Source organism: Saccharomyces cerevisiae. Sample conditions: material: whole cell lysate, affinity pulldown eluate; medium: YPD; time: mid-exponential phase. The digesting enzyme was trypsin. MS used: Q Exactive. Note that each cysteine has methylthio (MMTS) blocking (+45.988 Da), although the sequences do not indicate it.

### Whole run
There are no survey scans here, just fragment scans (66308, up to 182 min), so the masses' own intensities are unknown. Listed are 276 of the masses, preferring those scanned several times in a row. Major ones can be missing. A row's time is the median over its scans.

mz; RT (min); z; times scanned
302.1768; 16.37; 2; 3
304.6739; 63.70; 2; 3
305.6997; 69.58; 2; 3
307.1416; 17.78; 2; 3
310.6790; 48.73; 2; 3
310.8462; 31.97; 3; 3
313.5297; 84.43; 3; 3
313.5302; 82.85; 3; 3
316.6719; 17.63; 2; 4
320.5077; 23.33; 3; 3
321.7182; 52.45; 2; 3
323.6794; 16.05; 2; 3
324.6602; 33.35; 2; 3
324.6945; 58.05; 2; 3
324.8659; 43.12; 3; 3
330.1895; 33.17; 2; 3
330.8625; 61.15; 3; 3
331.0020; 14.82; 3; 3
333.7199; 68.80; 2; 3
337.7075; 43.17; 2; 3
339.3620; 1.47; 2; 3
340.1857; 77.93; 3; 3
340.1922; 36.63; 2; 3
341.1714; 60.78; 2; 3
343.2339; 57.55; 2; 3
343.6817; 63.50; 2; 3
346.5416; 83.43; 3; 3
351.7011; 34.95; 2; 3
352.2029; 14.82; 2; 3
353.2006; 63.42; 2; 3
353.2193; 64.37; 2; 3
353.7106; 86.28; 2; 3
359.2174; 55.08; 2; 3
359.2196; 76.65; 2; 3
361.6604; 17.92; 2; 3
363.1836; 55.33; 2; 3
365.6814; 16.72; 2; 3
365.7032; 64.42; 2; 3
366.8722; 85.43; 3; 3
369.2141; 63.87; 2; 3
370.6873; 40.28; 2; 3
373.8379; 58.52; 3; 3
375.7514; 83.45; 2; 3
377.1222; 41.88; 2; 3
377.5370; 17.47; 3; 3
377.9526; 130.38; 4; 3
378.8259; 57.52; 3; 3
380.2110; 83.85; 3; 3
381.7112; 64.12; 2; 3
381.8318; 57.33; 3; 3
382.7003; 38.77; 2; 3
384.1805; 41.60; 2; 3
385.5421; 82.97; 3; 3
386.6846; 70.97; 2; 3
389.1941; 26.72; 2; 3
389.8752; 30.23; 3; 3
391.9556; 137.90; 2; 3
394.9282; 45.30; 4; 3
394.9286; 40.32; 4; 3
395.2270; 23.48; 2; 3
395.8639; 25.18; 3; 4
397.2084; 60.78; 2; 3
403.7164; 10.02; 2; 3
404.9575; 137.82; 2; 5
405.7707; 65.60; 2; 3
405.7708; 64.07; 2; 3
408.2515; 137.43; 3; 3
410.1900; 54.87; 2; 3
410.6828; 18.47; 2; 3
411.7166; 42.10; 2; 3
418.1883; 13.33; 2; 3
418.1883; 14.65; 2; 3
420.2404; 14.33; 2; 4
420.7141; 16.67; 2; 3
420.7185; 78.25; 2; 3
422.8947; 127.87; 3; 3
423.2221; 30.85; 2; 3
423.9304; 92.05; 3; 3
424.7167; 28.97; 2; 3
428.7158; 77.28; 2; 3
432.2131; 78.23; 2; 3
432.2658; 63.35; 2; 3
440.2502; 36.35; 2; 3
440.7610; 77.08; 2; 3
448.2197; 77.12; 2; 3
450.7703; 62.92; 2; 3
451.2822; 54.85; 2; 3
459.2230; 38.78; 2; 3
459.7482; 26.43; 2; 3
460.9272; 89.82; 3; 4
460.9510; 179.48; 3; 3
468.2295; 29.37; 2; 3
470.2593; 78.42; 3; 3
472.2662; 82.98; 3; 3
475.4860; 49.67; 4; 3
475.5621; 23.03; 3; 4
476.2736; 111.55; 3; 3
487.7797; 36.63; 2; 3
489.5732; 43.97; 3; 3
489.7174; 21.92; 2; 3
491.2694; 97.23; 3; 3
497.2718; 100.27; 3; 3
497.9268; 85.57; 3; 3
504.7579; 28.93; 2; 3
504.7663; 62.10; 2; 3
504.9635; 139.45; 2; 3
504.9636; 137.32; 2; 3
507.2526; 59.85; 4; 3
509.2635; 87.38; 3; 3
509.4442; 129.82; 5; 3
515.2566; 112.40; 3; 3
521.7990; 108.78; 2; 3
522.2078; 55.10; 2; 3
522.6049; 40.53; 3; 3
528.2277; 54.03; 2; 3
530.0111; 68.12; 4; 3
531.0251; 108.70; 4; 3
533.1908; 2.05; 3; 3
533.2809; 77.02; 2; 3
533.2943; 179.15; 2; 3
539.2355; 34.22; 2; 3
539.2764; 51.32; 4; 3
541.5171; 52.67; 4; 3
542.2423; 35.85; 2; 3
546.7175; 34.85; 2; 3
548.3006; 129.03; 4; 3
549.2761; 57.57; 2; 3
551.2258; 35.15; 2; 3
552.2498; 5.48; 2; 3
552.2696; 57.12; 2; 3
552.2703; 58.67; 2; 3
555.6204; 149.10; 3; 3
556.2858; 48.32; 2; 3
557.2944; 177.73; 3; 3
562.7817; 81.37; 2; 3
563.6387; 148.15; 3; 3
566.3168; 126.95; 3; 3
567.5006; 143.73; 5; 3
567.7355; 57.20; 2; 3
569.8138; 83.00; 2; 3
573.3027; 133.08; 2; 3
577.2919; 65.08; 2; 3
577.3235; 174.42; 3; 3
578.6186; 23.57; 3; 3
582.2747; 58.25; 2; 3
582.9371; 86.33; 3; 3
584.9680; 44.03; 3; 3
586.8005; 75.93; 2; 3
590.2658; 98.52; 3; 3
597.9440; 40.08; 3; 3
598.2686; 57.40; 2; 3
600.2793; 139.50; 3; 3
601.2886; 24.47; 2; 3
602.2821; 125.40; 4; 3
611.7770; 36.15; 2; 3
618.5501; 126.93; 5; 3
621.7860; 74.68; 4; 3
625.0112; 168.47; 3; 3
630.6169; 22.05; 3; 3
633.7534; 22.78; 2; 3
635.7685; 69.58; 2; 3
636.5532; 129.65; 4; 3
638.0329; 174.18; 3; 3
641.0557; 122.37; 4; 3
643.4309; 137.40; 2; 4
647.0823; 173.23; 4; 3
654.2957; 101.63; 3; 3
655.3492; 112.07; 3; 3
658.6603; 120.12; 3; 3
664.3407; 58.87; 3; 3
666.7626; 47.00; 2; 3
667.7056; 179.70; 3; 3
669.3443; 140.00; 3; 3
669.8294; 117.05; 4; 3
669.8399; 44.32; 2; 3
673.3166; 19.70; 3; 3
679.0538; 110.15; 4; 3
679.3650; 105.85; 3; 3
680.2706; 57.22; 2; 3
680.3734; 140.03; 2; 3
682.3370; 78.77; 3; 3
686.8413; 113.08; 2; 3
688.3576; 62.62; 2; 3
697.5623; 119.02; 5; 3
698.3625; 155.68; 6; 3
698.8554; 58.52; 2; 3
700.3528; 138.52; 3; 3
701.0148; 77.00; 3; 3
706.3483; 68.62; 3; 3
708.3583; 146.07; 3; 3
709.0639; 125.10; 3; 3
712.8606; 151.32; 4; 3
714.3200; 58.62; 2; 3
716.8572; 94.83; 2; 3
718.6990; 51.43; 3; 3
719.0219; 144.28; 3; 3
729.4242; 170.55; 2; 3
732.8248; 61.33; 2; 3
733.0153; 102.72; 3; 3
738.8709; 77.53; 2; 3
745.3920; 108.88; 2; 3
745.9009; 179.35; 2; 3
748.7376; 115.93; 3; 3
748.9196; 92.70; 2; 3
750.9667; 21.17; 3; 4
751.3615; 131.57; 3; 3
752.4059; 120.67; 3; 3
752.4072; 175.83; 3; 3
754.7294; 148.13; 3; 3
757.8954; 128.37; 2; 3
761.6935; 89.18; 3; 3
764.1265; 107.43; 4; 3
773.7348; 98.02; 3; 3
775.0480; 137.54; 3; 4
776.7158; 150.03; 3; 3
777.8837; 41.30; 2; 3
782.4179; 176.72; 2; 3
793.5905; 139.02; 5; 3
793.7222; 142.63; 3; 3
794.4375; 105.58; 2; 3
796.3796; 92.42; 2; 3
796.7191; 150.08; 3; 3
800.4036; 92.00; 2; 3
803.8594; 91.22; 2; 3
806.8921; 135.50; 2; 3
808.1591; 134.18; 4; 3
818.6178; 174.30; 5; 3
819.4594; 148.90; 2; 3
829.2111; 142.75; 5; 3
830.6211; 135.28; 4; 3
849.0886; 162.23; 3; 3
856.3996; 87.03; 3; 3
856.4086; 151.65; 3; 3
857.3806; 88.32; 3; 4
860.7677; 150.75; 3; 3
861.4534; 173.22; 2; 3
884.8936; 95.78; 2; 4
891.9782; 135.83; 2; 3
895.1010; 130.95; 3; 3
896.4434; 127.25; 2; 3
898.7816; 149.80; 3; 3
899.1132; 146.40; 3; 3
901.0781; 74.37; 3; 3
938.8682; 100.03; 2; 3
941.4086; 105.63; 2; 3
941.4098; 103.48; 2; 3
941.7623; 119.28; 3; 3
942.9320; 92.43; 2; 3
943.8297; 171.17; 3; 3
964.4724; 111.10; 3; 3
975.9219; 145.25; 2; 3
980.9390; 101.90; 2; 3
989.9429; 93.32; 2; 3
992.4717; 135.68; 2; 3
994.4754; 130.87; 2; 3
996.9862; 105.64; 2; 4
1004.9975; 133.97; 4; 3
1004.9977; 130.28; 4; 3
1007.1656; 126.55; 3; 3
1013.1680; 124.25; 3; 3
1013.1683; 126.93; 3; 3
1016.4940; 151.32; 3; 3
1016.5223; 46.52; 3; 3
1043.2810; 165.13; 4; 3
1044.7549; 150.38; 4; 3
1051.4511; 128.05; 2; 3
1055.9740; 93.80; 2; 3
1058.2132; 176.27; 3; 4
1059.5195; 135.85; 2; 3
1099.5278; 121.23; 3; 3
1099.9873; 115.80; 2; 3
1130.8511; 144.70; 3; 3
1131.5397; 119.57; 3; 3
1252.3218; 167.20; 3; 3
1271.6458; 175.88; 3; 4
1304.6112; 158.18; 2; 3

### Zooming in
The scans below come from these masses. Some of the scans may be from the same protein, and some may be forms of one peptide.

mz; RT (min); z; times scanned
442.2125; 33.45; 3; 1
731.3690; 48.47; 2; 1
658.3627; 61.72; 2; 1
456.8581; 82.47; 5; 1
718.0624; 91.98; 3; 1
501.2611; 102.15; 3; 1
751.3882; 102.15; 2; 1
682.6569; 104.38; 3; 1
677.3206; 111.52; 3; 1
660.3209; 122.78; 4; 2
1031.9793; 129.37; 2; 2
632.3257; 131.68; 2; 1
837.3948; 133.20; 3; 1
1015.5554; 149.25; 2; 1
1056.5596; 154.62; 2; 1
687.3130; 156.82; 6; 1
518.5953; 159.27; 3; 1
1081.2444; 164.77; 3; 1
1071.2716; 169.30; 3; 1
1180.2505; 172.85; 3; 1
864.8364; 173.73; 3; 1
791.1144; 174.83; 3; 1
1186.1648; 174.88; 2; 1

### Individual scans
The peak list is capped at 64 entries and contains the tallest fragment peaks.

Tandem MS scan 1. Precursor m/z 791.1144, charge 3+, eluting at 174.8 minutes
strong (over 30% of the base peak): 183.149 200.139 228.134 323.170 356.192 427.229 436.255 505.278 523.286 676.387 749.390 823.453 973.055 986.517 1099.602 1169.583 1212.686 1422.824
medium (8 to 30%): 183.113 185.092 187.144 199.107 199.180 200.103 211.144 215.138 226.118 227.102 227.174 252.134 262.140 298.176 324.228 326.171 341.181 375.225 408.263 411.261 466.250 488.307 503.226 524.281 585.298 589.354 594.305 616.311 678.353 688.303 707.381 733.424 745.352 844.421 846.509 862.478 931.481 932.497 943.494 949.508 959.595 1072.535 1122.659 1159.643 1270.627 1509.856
Identified fragments: 183.149 int PI-CO; 185.092 int SP; 187.144 int TL-CO; 199.180 int IL-CO; 200.103 int QA; 200.139 a2; 211.144 int PI; 215.138 int TL; 226.118 int PGA; 227.174 int IL; 228.134 b2; 252.134 int PPG; 262.140 y2; 298.176 int ISP; 323.170 int APPG; 324.228 int PIL; 356.192 b3; 375.225 y3; 411.261 int ISPI; 427.229 b4; 436.255 int PPGAI; 488.307 y4; 523.286 int PPGAIS; 524.281 b5; 589.354 y5; 676.387 y6; 678.353 b7; 749.390 b8; 823.453 y7; 862.478 b9; 949.508 b10; 973.055 y18(2+); 986.517 y8; 1099.602 y9; 1159.643 b12; 1212.686 y10; 1422.824 y12; 1509.856 y13
Top hit: NIQAPPGAISPILLYFSTLLDK
Estimated confidence: 99%
Protein: Clathrin heavy chain (CHC1, P22137)

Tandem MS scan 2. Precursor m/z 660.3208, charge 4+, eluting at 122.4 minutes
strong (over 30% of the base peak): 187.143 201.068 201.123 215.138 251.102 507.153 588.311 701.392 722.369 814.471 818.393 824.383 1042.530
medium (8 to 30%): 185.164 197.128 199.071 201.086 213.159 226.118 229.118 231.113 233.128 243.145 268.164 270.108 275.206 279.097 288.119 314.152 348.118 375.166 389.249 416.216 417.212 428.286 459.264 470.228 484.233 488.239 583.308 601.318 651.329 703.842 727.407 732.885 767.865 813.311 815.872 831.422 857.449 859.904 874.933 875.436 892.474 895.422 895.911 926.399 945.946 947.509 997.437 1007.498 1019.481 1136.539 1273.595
Identified fragments: 187.143 a2; 197.128 b2-H2O; 215.138 b2; 268.164 b3-H2O; 270.108 int AES-H2O; 275.206 y2; 288.119 int AES; 375.166 int PYN; 389.249 y3; 484.233 b5-H2O; 583.308 b6-H2O; 601.318 b6; 651.329 y5; 722.369 y6; 815.872 y14-NH3(2+); 824.383 y14(2+); 831.422 b8-H2O; 859.904 y15(2+); 875.436 y8-NH3; 892.474 y8; 895.422 y16(2+); 945.946 y17(2+); 1007.498 y9; 1019.481 y18(2+); 1136.539 y10; 1273.595 y11
Top hit: ITAESVFTAAPYNHEN(deam)GIACINKK
Estimated confidence: 99%
Protein: Clathrin heavy chain (CHC1, P22137)

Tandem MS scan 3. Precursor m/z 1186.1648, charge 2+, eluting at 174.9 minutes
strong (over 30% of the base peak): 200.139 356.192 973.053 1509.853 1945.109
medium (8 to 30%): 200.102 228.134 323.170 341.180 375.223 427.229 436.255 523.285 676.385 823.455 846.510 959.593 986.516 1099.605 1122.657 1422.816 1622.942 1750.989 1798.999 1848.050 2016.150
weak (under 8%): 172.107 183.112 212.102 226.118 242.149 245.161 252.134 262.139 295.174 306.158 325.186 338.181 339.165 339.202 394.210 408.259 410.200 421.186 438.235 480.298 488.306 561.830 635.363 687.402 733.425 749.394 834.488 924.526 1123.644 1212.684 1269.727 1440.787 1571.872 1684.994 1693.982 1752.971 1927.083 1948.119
Same neutral mass as scan 1, in a different charge state and at about the same time. Shared peaks include scan 1's y6, y7, y8, y9, y10, y12, y13 and y18(2+).
Identified fragments: 172.107 int QA-CO; 200.102 int QA; 200.139 a2; 226.118 int PGA; 228.134 b2; 242.149 int IQ; 252.134 int PPG; 262.139 y2; 323.170 int APPG; 338.181 b3-H2O; 339.165 b3-NH3; 339.202 int PGAI; 356.192 b3; 375.223 y3; 394.210 int QAPP; 410.200 b4-NH3; 427.229 b4; 436.255 int PPGAI; 488.306 y4; 523.285 int PPGAIS; 676.385 y6; 749.394 b8; 823.455 y7; 924.526 y17(2+); 973.053 y18(2+); 986.516 y8; 1099.605 y9; 1212.684 y10; 1422.816 y12; 1509.853 y13; 1622.942 y14; 1693.982 y15; 1750.989 y16; 1848.050 y17; 1927.083 y18-H2O; 1945.109 y18; 2016.150 y19
Top hit: NIQAPPGAISPILLYFSTLLDK
Estimated confidence: 99%
Protein: Clathrin heavy chain (CHC1, P22137)

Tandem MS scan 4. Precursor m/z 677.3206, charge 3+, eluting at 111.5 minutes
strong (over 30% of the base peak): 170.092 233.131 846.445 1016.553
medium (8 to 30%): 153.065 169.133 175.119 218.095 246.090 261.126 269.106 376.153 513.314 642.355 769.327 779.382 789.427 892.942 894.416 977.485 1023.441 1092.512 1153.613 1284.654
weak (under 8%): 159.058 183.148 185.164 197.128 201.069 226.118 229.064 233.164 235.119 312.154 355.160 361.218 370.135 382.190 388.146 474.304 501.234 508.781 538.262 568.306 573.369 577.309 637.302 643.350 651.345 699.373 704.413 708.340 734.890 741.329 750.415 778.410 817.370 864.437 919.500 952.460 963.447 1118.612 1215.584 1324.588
Identified fragments: 175.119 y1; 218.095 a2; 229.064 b2-NH3; 246.090 b2; 361.218 y3; 382.190 int IMH; 474.304 y4; 508.781 y9(2+); 568.306 y10-H2O(2+); 573.369 y5; 577.309 y10(2+); 699.373 y12(2+); 704.413 y6; 734.890 y13(2+); 778.410 y14(2+); 864.437 y16(2+); 892.942 y17(2+); 919.500 y8; 1016.553 y9; 1153.613 y10; 1284.654 y11
Top hit: NMGGDSAIMHPSQMVISVR
Estimated confidence: 90%
Protein: Clathrin heavy chain (CHC1, P22137)

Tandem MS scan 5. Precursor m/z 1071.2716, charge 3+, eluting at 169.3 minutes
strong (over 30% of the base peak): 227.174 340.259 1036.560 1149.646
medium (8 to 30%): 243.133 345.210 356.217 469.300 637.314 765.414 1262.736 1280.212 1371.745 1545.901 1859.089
Identified fragments: 227.174 b2; 243.133 int LE; 340.259 b3; 345.210 y3; 356.217 int ILE; 469.300 b4; 637.314 y5; 765.414 y6; 1036.560 y9; 1149.646 y10; 1262.736 y11; 1371.745 y25(2+); 1545.901 y14
Top hit: IILEPSPFNENVALQGLLLLSAIKYEPTK via the M+1 peak
Estimated confidence: 80%
Protein: Clathrin heavy chain (CHC1, P22137), if the peptide is right

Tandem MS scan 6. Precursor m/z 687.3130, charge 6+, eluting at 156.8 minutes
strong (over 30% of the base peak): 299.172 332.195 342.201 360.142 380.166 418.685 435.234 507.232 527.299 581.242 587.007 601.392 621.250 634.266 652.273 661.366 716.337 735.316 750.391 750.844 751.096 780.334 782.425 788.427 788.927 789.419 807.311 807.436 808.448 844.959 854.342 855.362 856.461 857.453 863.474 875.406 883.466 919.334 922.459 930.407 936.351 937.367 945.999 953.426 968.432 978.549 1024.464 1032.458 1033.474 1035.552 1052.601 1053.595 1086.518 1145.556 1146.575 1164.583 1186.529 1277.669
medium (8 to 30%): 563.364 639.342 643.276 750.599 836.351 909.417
Identified fragments: 621.250 b5; 643.276 y5; 716.337 y6-CH4SO; 780.334 y6; 807.311 b7; 919.334 b8-NH3; 930.407 y22(3+); 936.351 b8; 1186.529 y9
Top hit: LDNYDADEIAPLCIEHDLKEEAFEIYDKHEM(ox)YGK
Estimated confidence: 60%
Protein: Clathrin heavy chain (CHC1, P22137), if the peptide is right

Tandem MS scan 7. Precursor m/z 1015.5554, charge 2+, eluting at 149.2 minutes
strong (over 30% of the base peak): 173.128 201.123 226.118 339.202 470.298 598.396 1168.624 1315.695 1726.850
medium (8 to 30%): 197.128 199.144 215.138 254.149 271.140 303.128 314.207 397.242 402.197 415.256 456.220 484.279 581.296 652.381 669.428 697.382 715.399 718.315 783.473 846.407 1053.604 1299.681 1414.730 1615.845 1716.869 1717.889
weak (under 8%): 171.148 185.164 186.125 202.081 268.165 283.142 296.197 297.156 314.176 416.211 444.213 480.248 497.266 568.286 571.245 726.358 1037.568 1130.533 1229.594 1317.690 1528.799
Identified fragments: 173.128 a2; 197.128 int LT-H2O; 201.123 b2; 202.081 int SN; 215.138 int LT; 226.118 int PQ; 271.140 int GNV; 296.197 b3-H2O; 303.128 int TSN; 314.207 b3; 339.202 int PQL; 397.242 b4-H2O; 402.197 int TSNV; 415.256 b4; 416.211 int LTSN; 470.298 y4; 484.279 b5-H2O; 598.396 y5; 669.428 y6; 697.382 b7-H2O; 715.399 b7; 783.473 y7; 1053.604 y10; 1130.533 b11-H2O; 1168.624 y11; 1315.695 y12; 1528.799 y14; 1615.845 y15; 1716.869 y16
Top hit: SILTSNVFDGNVNAKPQLL
Estimated confidence: 90%
Protein: Clathrin heavy chain (CHC1, P22137)

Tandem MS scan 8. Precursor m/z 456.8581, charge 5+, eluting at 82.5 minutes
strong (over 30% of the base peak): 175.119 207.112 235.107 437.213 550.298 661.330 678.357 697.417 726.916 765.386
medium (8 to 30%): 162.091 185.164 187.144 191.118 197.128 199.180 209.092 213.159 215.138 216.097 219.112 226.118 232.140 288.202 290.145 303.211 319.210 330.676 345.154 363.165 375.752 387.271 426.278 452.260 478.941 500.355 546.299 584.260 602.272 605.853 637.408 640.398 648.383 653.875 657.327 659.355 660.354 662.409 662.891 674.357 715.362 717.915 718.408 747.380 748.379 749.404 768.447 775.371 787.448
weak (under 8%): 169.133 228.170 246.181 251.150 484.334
Identified fragments: 303.211 y2; 546.299 y4; 605.853 y10(2+); 653.875 y11-NH3(2+); 657.327 y5-NH3; 674.357 y5; 715.362 b6; 717.915 y12-H2O(2+); 718.408 y12-NH3(2+); 726.916 y12(2+); 787.448 y6
Top hit: LNKEETIELARPVLQQDRK
Estimated confidence: 90%
Protein: Clathrin heavy chain (CHC1, P22137)

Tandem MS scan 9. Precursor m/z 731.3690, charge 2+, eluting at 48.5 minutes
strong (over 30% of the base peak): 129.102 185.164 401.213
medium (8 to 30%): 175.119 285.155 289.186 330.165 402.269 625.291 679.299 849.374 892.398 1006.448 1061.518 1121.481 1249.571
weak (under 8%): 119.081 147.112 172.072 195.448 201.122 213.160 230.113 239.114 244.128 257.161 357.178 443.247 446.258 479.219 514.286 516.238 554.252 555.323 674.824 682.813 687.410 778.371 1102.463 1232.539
Identified fragments: 175.119 y1; 185.164 a2; 213.160 b2; 244.128 int KD; 401.213 y3; 516.238 y4; 625.291 y10(2+); 674.824 y11(2+); 679.299 y5; 778.371 y6; 892.398 y7; 1006.448 y8; 1061.518 b9; 1121.481 y9; 1232.539 y10-NH3; 1249.571 y10
Top hit: IVKDNNVYDPER
Estimated confidence: 99%
Protein: Clathrin heavy chain (CHC1, P22137)

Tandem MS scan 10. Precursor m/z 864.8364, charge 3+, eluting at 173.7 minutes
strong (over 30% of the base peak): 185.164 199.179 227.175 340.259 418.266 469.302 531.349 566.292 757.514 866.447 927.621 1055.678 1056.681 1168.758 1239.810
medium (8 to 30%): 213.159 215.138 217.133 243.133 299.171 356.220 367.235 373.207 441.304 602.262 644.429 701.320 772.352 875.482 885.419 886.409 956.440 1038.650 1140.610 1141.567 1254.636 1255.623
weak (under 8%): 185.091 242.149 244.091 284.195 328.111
Identified fragments: 185.091 int PS; 199.179 a2; 215.138 int LE-CO; 227.175 b2; 242.149 int LQ; 243.133 int LE; 244.091 int NE; 284.195 int VAL; 299.171 int LQG; 340.259 b3; 356.220 int ILE; 418.266 y4; 441.304 a4; 469.302 b4; 531.349 y5; 644.429 y6; 701.320 int PFNENV; 757.514 y7; 927.621 y9; 1038.650 y10-NH3; 1055.678 y10; 1056.681 y10+i; 1168.758 y11; 1239.810 y12; 1254.636 b11
Top hit: IILEPSPFNENVALQGLLLLSAIK
Estimated confidence: 99%
Protein: Clathrin heavy chain (CHC1, P22137)

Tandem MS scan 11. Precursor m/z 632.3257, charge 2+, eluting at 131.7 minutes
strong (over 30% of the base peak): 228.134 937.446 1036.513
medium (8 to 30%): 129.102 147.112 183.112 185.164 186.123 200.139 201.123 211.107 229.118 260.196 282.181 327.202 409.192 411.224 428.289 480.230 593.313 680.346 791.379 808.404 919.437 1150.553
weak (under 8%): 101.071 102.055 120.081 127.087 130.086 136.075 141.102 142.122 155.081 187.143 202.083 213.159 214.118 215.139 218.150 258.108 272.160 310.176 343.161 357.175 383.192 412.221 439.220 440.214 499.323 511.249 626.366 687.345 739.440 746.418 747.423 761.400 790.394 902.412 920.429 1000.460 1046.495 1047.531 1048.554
Identified fragments: 101.071 Q immonium; 102.055 E immonium; 129.102 y1-H2O; 130.086 y1-NH3; 147.112 y1; 183.112 int SL-H2O; 186.123 int NV-CO; 200.139 a2; 201.123 int SL; 211.107 b2-NH3; 214.118 int NV; 228.134 b2; 229.118 int VE; 258.108 int EQ; 260.196 y2; 272.160 int SLA; 310.176 b3-NH3; 327.202 b3; 343.161 int NVE; 357.175 int VEQ; 409.192 y3; 439.220 b4-NH3; 480.230 y4; 593.313 y5; 680.346 y6; 790.394 y7-H2O; 791.379 y7-NH3; 808.404 y7; 919.437 y8-H2O; 937.446 y8; 1036.513 y9; 1150.553 y10
Top hit: LNVEQSLACLK
Estimated confidence: 99%
Protein: Clathrin heavy chain (CHC1, P22137)

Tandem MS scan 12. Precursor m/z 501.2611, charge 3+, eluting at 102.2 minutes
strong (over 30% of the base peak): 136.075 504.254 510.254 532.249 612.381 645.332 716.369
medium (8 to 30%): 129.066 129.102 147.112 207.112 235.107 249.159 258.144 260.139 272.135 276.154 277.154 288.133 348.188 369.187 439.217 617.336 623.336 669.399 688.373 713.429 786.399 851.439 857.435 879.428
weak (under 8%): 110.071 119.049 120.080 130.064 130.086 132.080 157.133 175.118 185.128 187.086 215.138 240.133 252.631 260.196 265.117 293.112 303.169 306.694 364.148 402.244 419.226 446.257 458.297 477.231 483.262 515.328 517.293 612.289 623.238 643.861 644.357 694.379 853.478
Identified fragments: 129.102 y1-H2O; 130.086 y1-NH3; 136.075 Y immonium; 147.112 y1; 157.133 int LA-CO; 185.128 int LA; 207.112 int AY-CO; 235.107 int AY; 249.159 int YL-CO; 258.144 y2-H2O; 265.117 int YE-CO; 272.135 b2; 276.154 y2; 277.154 int YL; 293.112 int YE; 303.169 y5-H2O(2+); 348.188 int YLA; 364.148 int AYE; 369.187 b3; 419.226 int AYIA; 439.217 y3; 477.231 int IAYE; 504.254 a4; 510.254 y4; 532.249 b4; 617.336 a5; 623.336 y5; 645.332 b5; 688.373 a6; 716.369 b6; 786.399 y6; 851.439 a7; 857.435 y7; 879.428 b7
Top hit: RDPYLAYIAYEK
Estimated confidence: 99%
Protein: Clathrin heavy chain (CHC1, P22137)

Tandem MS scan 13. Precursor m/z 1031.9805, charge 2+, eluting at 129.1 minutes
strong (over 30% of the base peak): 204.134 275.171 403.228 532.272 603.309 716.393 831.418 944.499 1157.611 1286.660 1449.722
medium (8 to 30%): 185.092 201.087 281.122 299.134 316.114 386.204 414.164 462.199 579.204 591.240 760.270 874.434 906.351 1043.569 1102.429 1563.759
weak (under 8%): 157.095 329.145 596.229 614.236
Identified fragments: 157.095 int PS-CO; 185.092 int PS; 201.087 b2; 204.134 y2; 275.171 y3; 281.122 int PSN-H2O; 299.134 int PSN; 316.114 b3; 329.145 int AEQ; 386.204 y4-NH3; 403.228 y4; 414.164 int DPSN; 462.199 int PSNY; 532.272 y5; 591.240 int PSNYE; 596.229 b6-H2O; 603.309 y6; 614.236 b6; 716.393 y7; 760.270 b7-NH3; 831.418 y8; 874.434 y16(2+); 906.351 b8; 944.499 y9; 1043.569 y10; 1102.429 b10-NH3; 1157.611 y11; 1286.660 y12; 1449.722 y13; 1563.759 y14
Top hit: AEDPSNYENVIDIAEQAGK
Estimated confidence: 99%
Protein: Clathrin heavy chain (CHC1, P22137)

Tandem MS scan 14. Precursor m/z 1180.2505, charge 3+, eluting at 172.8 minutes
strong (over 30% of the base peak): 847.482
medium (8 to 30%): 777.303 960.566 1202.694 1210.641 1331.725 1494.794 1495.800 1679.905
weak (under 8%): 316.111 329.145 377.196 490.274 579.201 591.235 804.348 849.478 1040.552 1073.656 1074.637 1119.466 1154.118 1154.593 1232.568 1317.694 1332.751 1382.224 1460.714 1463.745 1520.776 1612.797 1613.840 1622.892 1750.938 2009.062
Against scan 13, this peptide measures about 1475.78 Da heavier. Recurring here: scan 13's b3. Moved by the same mass: scan 13's y2 to 1679.905 (y14 here), y3 to 1750.938 (y15 here).
Identified fragments: 316.111 b3; 329.145 int AEQ; 377.196 y3; 490.274 y4; 591.235 int PSNYE; 777.303 b7; 847.482 y7; 960.566 y8; 1073.656 y9; 1119.466 b10; 1154.118 y20(2+); 1202.694 y10; 1210.641 y21(2+); 1331.725 y11; 1494.794 y12; 1495.800 y12+i; 1622.892 y13; 1679.905 y14; 1750.938 y15
Top hit: AEDPSNYENVIDIAEQAGKYEELIPFLLMAR
Estimated confidence: 99%
Protein: Clathrin heavy chain (CHC1, P22137)

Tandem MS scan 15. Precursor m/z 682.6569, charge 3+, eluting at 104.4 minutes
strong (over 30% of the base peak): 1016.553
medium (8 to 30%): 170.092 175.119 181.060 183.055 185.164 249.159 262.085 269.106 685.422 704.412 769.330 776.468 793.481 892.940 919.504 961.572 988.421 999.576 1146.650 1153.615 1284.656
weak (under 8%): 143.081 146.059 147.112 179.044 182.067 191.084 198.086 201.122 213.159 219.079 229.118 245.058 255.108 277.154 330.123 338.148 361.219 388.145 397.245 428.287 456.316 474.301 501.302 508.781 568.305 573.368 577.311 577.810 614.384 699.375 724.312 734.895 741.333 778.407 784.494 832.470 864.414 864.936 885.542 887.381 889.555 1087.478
Relative to scan 4, the neutral mass is about 16.01 Da heavier. The peaks in common include that scan's y9(2+), y10, y10(2+), y11, y12(2+), y13(2+), y14(2+) and y17(2+).
Identified fragments: 175.119 y1; 185.164 int VI-CO; 198.086 b2-CH4SO; 201.122 int IS; 213.159 int VI; 245.058 b2-NH3; 255.108 b3-CH4SO; 262.085 b2; 269.106 int MH; 361.219 y3; 474.301 y4; 508.781 y9(2+); 568.305 y10-H2O(2+); 573.368 y5; 577.311 y10(2+); 577.810 y10(2+)+i; 699.375 y12(2+); 704.412 y6; 734.895 y13(2+); 778.407 y14(2+); 832.470 y7; 892.940 y17(2+); 919.504 y8; 1016.553 y9; 1153.615 y10; 1284.656 y11
Top hit: NM(ox)GGDSAIMHPSQMVISVR
Estimated confidence: 99%
Protein: Clathrin heavy chain (CHC1, P22137)

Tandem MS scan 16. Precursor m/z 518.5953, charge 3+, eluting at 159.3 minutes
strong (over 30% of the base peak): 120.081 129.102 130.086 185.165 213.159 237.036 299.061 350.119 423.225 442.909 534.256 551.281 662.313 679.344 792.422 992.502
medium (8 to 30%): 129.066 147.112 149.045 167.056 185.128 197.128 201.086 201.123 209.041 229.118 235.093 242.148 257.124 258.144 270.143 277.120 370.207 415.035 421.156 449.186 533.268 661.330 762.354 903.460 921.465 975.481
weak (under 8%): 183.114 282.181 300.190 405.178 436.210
Identified fragments: 120.081 F immonium; 129.102 y1-H2O; 130.086 y1-NH3; 147.112 y1; 183.114 int IS-H2O; 185.128 int LA; 185.165 a2; 201.086 int AE; 201.123 int IS; 209.041 int SC-CO; 213.159 b2; 237.036 int SC; 242.148 int LQ; 257.124 int QQ; 258.144 y2-H2O; 277.120 int FE; 282.181 b3-H2O; 300.190 b3; 350.119 int ISC; 370.207 int LQQ; 405.178 int QFE; 421.156 int SCLA; 423.225 y3; 449.186 b4; 533.268 y4-H2O; 534.256 y4-NH3; 551.281 y4; 661.330 y5-H2O; 662.313 y5-NH3; 679.344 y5; 762.354 b7; 792.422 y6; 903.460 y7-H2O; 921.465 y7; 975.481 y8-NH3; 992.502 y8
Top hit: VISCLAELQQFEK
Estimated confidence: 99%
Protein: Clathrin heavy chain (CHC1, P22137)

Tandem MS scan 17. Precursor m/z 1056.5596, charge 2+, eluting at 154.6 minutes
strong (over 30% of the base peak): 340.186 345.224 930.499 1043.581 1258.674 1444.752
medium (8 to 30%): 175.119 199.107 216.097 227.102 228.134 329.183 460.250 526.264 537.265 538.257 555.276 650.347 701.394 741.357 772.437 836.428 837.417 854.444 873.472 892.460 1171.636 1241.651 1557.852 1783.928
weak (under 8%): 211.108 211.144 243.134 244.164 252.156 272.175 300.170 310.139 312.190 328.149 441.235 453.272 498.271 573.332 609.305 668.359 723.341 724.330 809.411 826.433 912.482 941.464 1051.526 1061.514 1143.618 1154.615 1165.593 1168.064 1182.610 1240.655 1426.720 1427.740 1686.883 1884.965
Identified fragments: 175.119 y1; 199.107 int TP; 211.108 b2-NH3; 216.097 int NT; 227.102 int PE; 228.134 b2; 243.134 int EL; 272.175 int LW-CO; 300.170 int LW; 310.139 int TPE-H2O; 328.149 int TPE; 329.183 b3; 340.186 int PEL; 345.224 y3; 441.235 int TPEL; 460.250 y4; 526.264 int PELW; 537.265 b5-H2O; 538.257 b5-NH3; 555.276 b5; 573.332 y5; 650.347 b6-H2O; 668.359 b6; 701.394 y6; 741.357 int PELWSQ; 772.437 y7; 836.428 b7-H2O; 837.417 b7-NH3; 854.444 b7; 873.472 y8; 892.460 y16(2+); 912.482 y9-H2O; 930.499 y9; 941.464 b8; 1043.581 y10; 1051.526 b9-H2O; 1154.615 y11-NH3; 1165.593 b10-NH3; 1171.636 y11; 1182.610 b10; 1240.655 y12-H2O; 1241.651 y12-NH3; 1258.674 y12; 1426.720 y13-H2O; 1427.740 y13-NH3; 1444.752 y13; 1557.852 y14; 1686.883 y15; 1783.928 y16; 1884.965 y17
Top hit: INTPELWSQIGTAQLDGLR
Estimated confidence: 99%
Protein: Clathrin heavy chain (CHC1, P22137)

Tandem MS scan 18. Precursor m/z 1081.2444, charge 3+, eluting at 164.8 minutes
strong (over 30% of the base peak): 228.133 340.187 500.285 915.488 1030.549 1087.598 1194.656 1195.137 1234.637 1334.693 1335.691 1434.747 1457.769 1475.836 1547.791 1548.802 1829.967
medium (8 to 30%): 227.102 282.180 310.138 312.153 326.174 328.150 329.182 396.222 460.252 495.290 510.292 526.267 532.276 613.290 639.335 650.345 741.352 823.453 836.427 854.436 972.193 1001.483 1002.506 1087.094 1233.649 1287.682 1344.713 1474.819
Relative to scan 17, this peptide measures about 1129.61 Da heavier. Recurring here: scan 17's b2, b3 and b7. Shifted by that mass: scan 17's y3 to 1474.819 (y13 here).
Identified fragments: 228.133 b2; 310.138 int TPE-H2O; 312.153 b3-NH3; 328.150 int TPE; 329.182 b3; 340.187 int PEL; 510.292 y4; 526.267 int PELW; 639.335 y5; 650.345 b6-H2O; 741.352 int PELWSQ; 823.453 y7; 836.427 b7-H2O; 854.436 b7; 1030.549 y19(2+); 1087.094 y20(2+); 1194.656 y22(2+); 1287.682 y23(2+); 1335.691 y24-NH3(2+); 1474.819 y13
Top hit: INTPELWSQIGTAQLDGLRIPDAIESYIK
Estimated confidence: 90%
Protein: Clathrin heavy chain (CHC1, P22137)

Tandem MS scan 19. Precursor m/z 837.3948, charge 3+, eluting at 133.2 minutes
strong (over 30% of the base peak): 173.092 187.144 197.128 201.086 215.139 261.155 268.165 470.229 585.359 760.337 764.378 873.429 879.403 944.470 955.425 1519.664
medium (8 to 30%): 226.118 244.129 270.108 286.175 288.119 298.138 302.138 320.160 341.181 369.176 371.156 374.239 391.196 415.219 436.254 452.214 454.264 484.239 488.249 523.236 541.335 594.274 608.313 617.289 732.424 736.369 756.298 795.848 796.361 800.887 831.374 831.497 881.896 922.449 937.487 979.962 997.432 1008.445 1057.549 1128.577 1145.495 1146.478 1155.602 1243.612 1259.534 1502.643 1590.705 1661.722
Compared with scan 2, the neutral mass is about 128.09 Da lighter. Shared peaks include scan 2's b2. Moved by the same mass: that scan's y3 to 261.155 (y2 here), y5 to 523.236 (y4 here), y6 to 594.274 (y5 here), y8 to 764.378 (y7 here), y9 to 879.403 (y8 here).
Identified fragments: 173.092 int TA; 187.144 a2; 197.128 b2-H2O; 201.086 int AE; 215.139 b2; 244.129 y2-NH3; 261.155 y2; 268.165 b3-H2O; 270.108 int AES-H2O; 286.175 b3; 288.119 int AES; 320.160 int FTA; 341.181 int TAAP; 374.239 y3; 391.196 int FTAA; 415.219 b4; 484.239 b5-H2O; 523.236 y4; 594.274 y5; 756.298 int PYNHEN(deam); 760.337 y13(2+); 764.378 y7; 795.848 y14(2+); 831.374 y15(2+); 879.403 y8; 881.896 y16(2+); 955.425 y17(2+); 1008.445 y9; 1145.495 y10; 1259.534 y11; 1502.643 y13-NH3; 1519.664 y13; 1590.705 y14; 1661.722 y15
Top hit: ITAESVFTAAPYNHEN(deam)GIACINK
Estimated confidence: 99%
Protein: Clathrin heavy chain (CHC1, P22137)

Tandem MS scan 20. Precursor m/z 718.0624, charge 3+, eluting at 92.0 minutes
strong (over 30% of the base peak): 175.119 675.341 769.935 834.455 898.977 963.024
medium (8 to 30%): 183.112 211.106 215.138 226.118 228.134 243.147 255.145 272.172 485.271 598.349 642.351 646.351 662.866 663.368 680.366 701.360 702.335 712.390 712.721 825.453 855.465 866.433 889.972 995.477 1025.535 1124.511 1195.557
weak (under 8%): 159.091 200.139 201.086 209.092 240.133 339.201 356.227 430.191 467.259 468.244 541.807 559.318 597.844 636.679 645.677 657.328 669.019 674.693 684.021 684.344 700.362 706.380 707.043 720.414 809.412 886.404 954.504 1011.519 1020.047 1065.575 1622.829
Relative to scan 8, this peptide measures about 128.09 Da lighter. Moved by the same mass, divided by the ion's charge: that scan's y2 to 175.119 (y1 here), y10(2+) to 541.807 (y9(2+) here), y12(2+) to 662.866 (y11(2+) here).
Identified fragments: 175.119 y1; 200.139 a2; 211.106 b2-NH3; 215.138 int TI; 228.134 b2; 339.201 b3-NH3; 356.227 b3; 467.259 b4-H2O; 468.244 b4-NH3; 485.271 b4; 541.807 y9(2+); 598.349 y10(2+); 642.351 y16(3+); 662.866 y11(2+); 663.368 y11(2+)+i; 680.366 y17(3+); 712.390 precursor-NH3(3+); 712.721 precursor-NH3(3+)+i; 769.935 y13(2+); 825.453 y14-H2O(2+); 834.455 y14(2+); 855.465 y7; 889.972 y15-H2O(2+); 898.977 y15(2+); 954.504 y16-NH3(2+); 963.024 y16(2+); 1020.047 y17(2+); 1065.575 y9-NH3
Top hit: LNKEETIELARPVLQQDR
Estimated confidence: 99%
Protein: Clathrin heavy chain (CHC1, P22137)

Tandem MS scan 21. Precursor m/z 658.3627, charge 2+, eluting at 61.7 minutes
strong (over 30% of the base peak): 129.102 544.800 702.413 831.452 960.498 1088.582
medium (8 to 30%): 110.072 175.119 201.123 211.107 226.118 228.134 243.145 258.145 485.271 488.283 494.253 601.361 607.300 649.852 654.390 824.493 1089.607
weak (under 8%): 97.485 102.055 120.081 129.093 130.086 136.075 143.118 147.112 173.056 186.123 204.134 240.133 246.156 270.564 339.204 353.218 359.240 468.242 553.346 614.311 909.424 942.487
Relative to scan 20, this peptide measures about 836.45 Da lighter. The peaks in common include scan 20's b2, b4 and y1. Shifted by that mass, divided by the ion's charge: that scan's y16(2+) to 544.800 (y9(2+) here).
Identified fragments: 102.055 E immonium; 175.119 y1; 211.107 b2-NH3; 228.134 b2; 240.133 int KE-H2O; 243.145 int NK; 246.156 y2; 258.145 int KE; 339.204 b3-NH3; 359.240 y3; 468.242 b4-NH3; 485.271 b4; 488.283 y4; 544.800 y9(2+); 601.361 y5; 614.311 b5; 649.852 precursor-NH3(2+); 702.413 y6; 831.452 y7; 942.487 y8-H2O; 960.498 y8
Top hit: LNKEETIELAR
Estimated confidence: 99%
Protein: Clathrin heavy chain (CHC1, P22137)

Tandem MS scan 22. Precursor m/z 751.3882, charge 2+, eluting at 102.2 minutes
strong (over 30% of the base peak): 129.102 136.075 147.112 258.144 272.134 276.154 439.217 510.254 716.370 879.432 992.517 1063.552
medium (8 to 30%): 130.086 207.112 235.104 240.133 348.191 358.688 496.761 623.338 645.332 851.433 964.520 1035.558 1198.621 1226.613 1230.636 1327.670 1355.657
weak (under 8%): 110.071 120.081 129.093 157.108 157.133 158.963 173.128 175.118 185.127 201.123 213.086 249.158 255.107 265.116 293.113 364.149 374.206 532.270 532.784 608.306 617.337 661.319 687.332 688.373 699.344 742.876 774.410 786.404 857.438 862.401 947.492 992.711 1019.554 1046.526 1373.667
Same neutral mass as scan 12, in a different charge state and at about the same time. Shared peaks include that scan's b7, y1, y2, y3, y4, y5, y6 and y7.
Identified fragments: 129.102 y1-H2O; 130.086 y1-NH3; 136.075 Y immonium; 147.112 y1; 157.133 int LA-CO; 185.127 int LA; 213.086 int DP; 255.107 b2-NH3; 258.144 y2-H2O; 265.116 int YE-CO; 272.134 b2; 276.154 y2; 293.113 int YE; 348.191 int YLA; 358.688 b6(2+); 364.149 int AYE; 374.206 int PYL; 439.217 y3; 496.761 b8(2+); 510.254 y4; 608.306 int PYLAY; 617.337 a5; 623.338 y5; 645.332 b5; 688.373 a6; 699.344 b6-NH3; 716.370 b6; 742.876 precursor-NH3(2+); 786.404 y6; 851.433 a7; 857.438 y7; 862.401 b7-NH3; 879.432 b7; 964.520 a8; 992.517 b8; 1035.558 a9; 1046.526 b9-NH3; 1063.552 b9; 1198.621 a10; 1226.613 b10; 1230.636 y10; 1327.670 a11; 1355.657 b11
Top hit: RDPYLAYIAYEK
Estimated confidence: 99%
Protein: Clathrin heavy chain (CHC1, P22137)

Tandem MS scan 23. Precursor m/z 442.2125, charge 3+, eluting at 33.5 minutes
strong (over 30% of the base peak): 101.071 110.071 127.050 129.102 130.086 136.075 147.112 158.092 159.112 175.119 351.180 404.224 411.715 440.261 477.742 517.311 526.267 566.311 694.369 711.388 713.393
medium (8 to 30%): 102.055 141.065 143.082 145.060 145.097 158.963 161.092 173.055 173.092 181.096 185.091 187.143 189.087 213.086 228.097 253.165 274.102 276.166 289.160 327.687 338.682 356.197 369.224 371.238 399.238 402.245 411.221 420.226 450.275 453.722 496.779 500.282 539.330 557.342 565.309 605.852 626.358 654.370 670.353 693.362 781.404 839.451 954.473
Identified fragments: 101.071 Q immonium; 110.071 H immonium; 145.060 a2; 158.092 y1-NH3; 173.055 b2; 175.119 y1; 185.091 int PD-CO; 213.086 int PD; 274.102 b3; 276.166 y2; 327.687 y5(2+); 351.180 y9(3+); 356.197 y6(2+); 404.224 y3; 411.221 y7-H2O(2+); 411.715 y7-NH3(2+); 420.226 y7(2+); 477.742 y8(2+); 500.282 y4-NH3; 517.311 y4; 526.267 y9(2+); 654.370 y5; 711.388 y6; 839.451 y7; 954.473 y8
Top hit: GDTPDQGHLQTR
Estimated confidence: 99%
Protein: Clathrin heavy chain (CHC1, P22137)

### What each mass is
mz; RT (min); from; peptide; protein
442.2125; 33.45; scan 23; GDTPDQGHLQTR; CHC1
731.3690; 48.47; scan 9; IVKDNNVYDPER; CHC1
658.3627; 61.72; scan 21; LNKEETIELAR; CHC1
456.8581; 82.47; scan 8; LNKEETIELARPVLQQDRK; CHC1
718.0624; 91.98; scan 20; LNKEETIELARPVLQQDR; CHC1
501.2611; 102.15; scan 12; RDPYLAYIAYEK; CHC1
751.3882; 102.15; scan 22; RDPYLAYIAYEK; CHC1
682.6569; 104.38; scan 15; NM(ox)GGDSAIMHPSQMVISVR; CHC1
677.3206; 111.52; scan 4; NMGGDSAIMHPSQMVISVR; CHC1
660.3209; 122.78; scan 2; ITAESVFTAAPYNHEN(deam)GIACINKK; CHC1
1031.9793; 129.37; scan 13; AEDPSNYENVIDIAEQAGK; CHC1
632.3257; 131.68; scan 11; LNVEQSLACLK; CHC1
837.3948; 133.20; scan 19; ITAESVFTAAPYNHEN(deam)GIACINK; CHC1
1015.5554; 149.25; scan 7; SILTSNVFDGNVNAKPQLL; CHC1
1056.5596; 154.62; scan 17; INTPELWSQIGTAQLDGLR; CHC1
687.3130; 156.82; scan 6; LDNYDADEIAPLCIEHDLKEEAFEIYDKHEM(ox)YGK (uncertain); CHC1, if the peptide is right
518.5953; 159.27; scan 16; VISCLAELQQFEK; CHC1
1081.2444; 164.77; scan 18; INTPELWSQIGTAQLDGLRIPDAIESYIK; CHC1
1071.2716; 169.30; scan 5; IILEPSPFNENVALQGLLLLSAIKYEPTK via the M+1 peak (uncertain); CHC1, if the peptide is right
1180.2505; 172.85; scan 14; AEDPSNYENVIDIAEQAGKYEELIPFLLMAR; CHC1
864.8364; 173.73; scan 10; IILEPSPFNENVALQGLLLLSAIK; CHC1
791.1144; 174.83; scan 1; NIQAPPGAISPILLYFSTLLDK; CHC1
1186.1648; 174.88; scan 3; NIQAPPGAISPILLYFSTLLDK; CHC1

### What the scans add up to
- Scans 1, 2, 3, 4, 7, 8, 9, 10, 11, 12, 13, 14, 15, 16, 17, 18, 19, 20, 21, 22 and 23: 18 peptides of Clathrin heavy chain (CHC1, P22137). These scans cover residues 64-82, 126-144, 304-327, 407-428, 431-449, 492-504, 578-589, 664-674, 753-764, 918-929, 1017-1040 and 1108-1167 of its 1653 residues. Scans 5 and 6 may belong here too.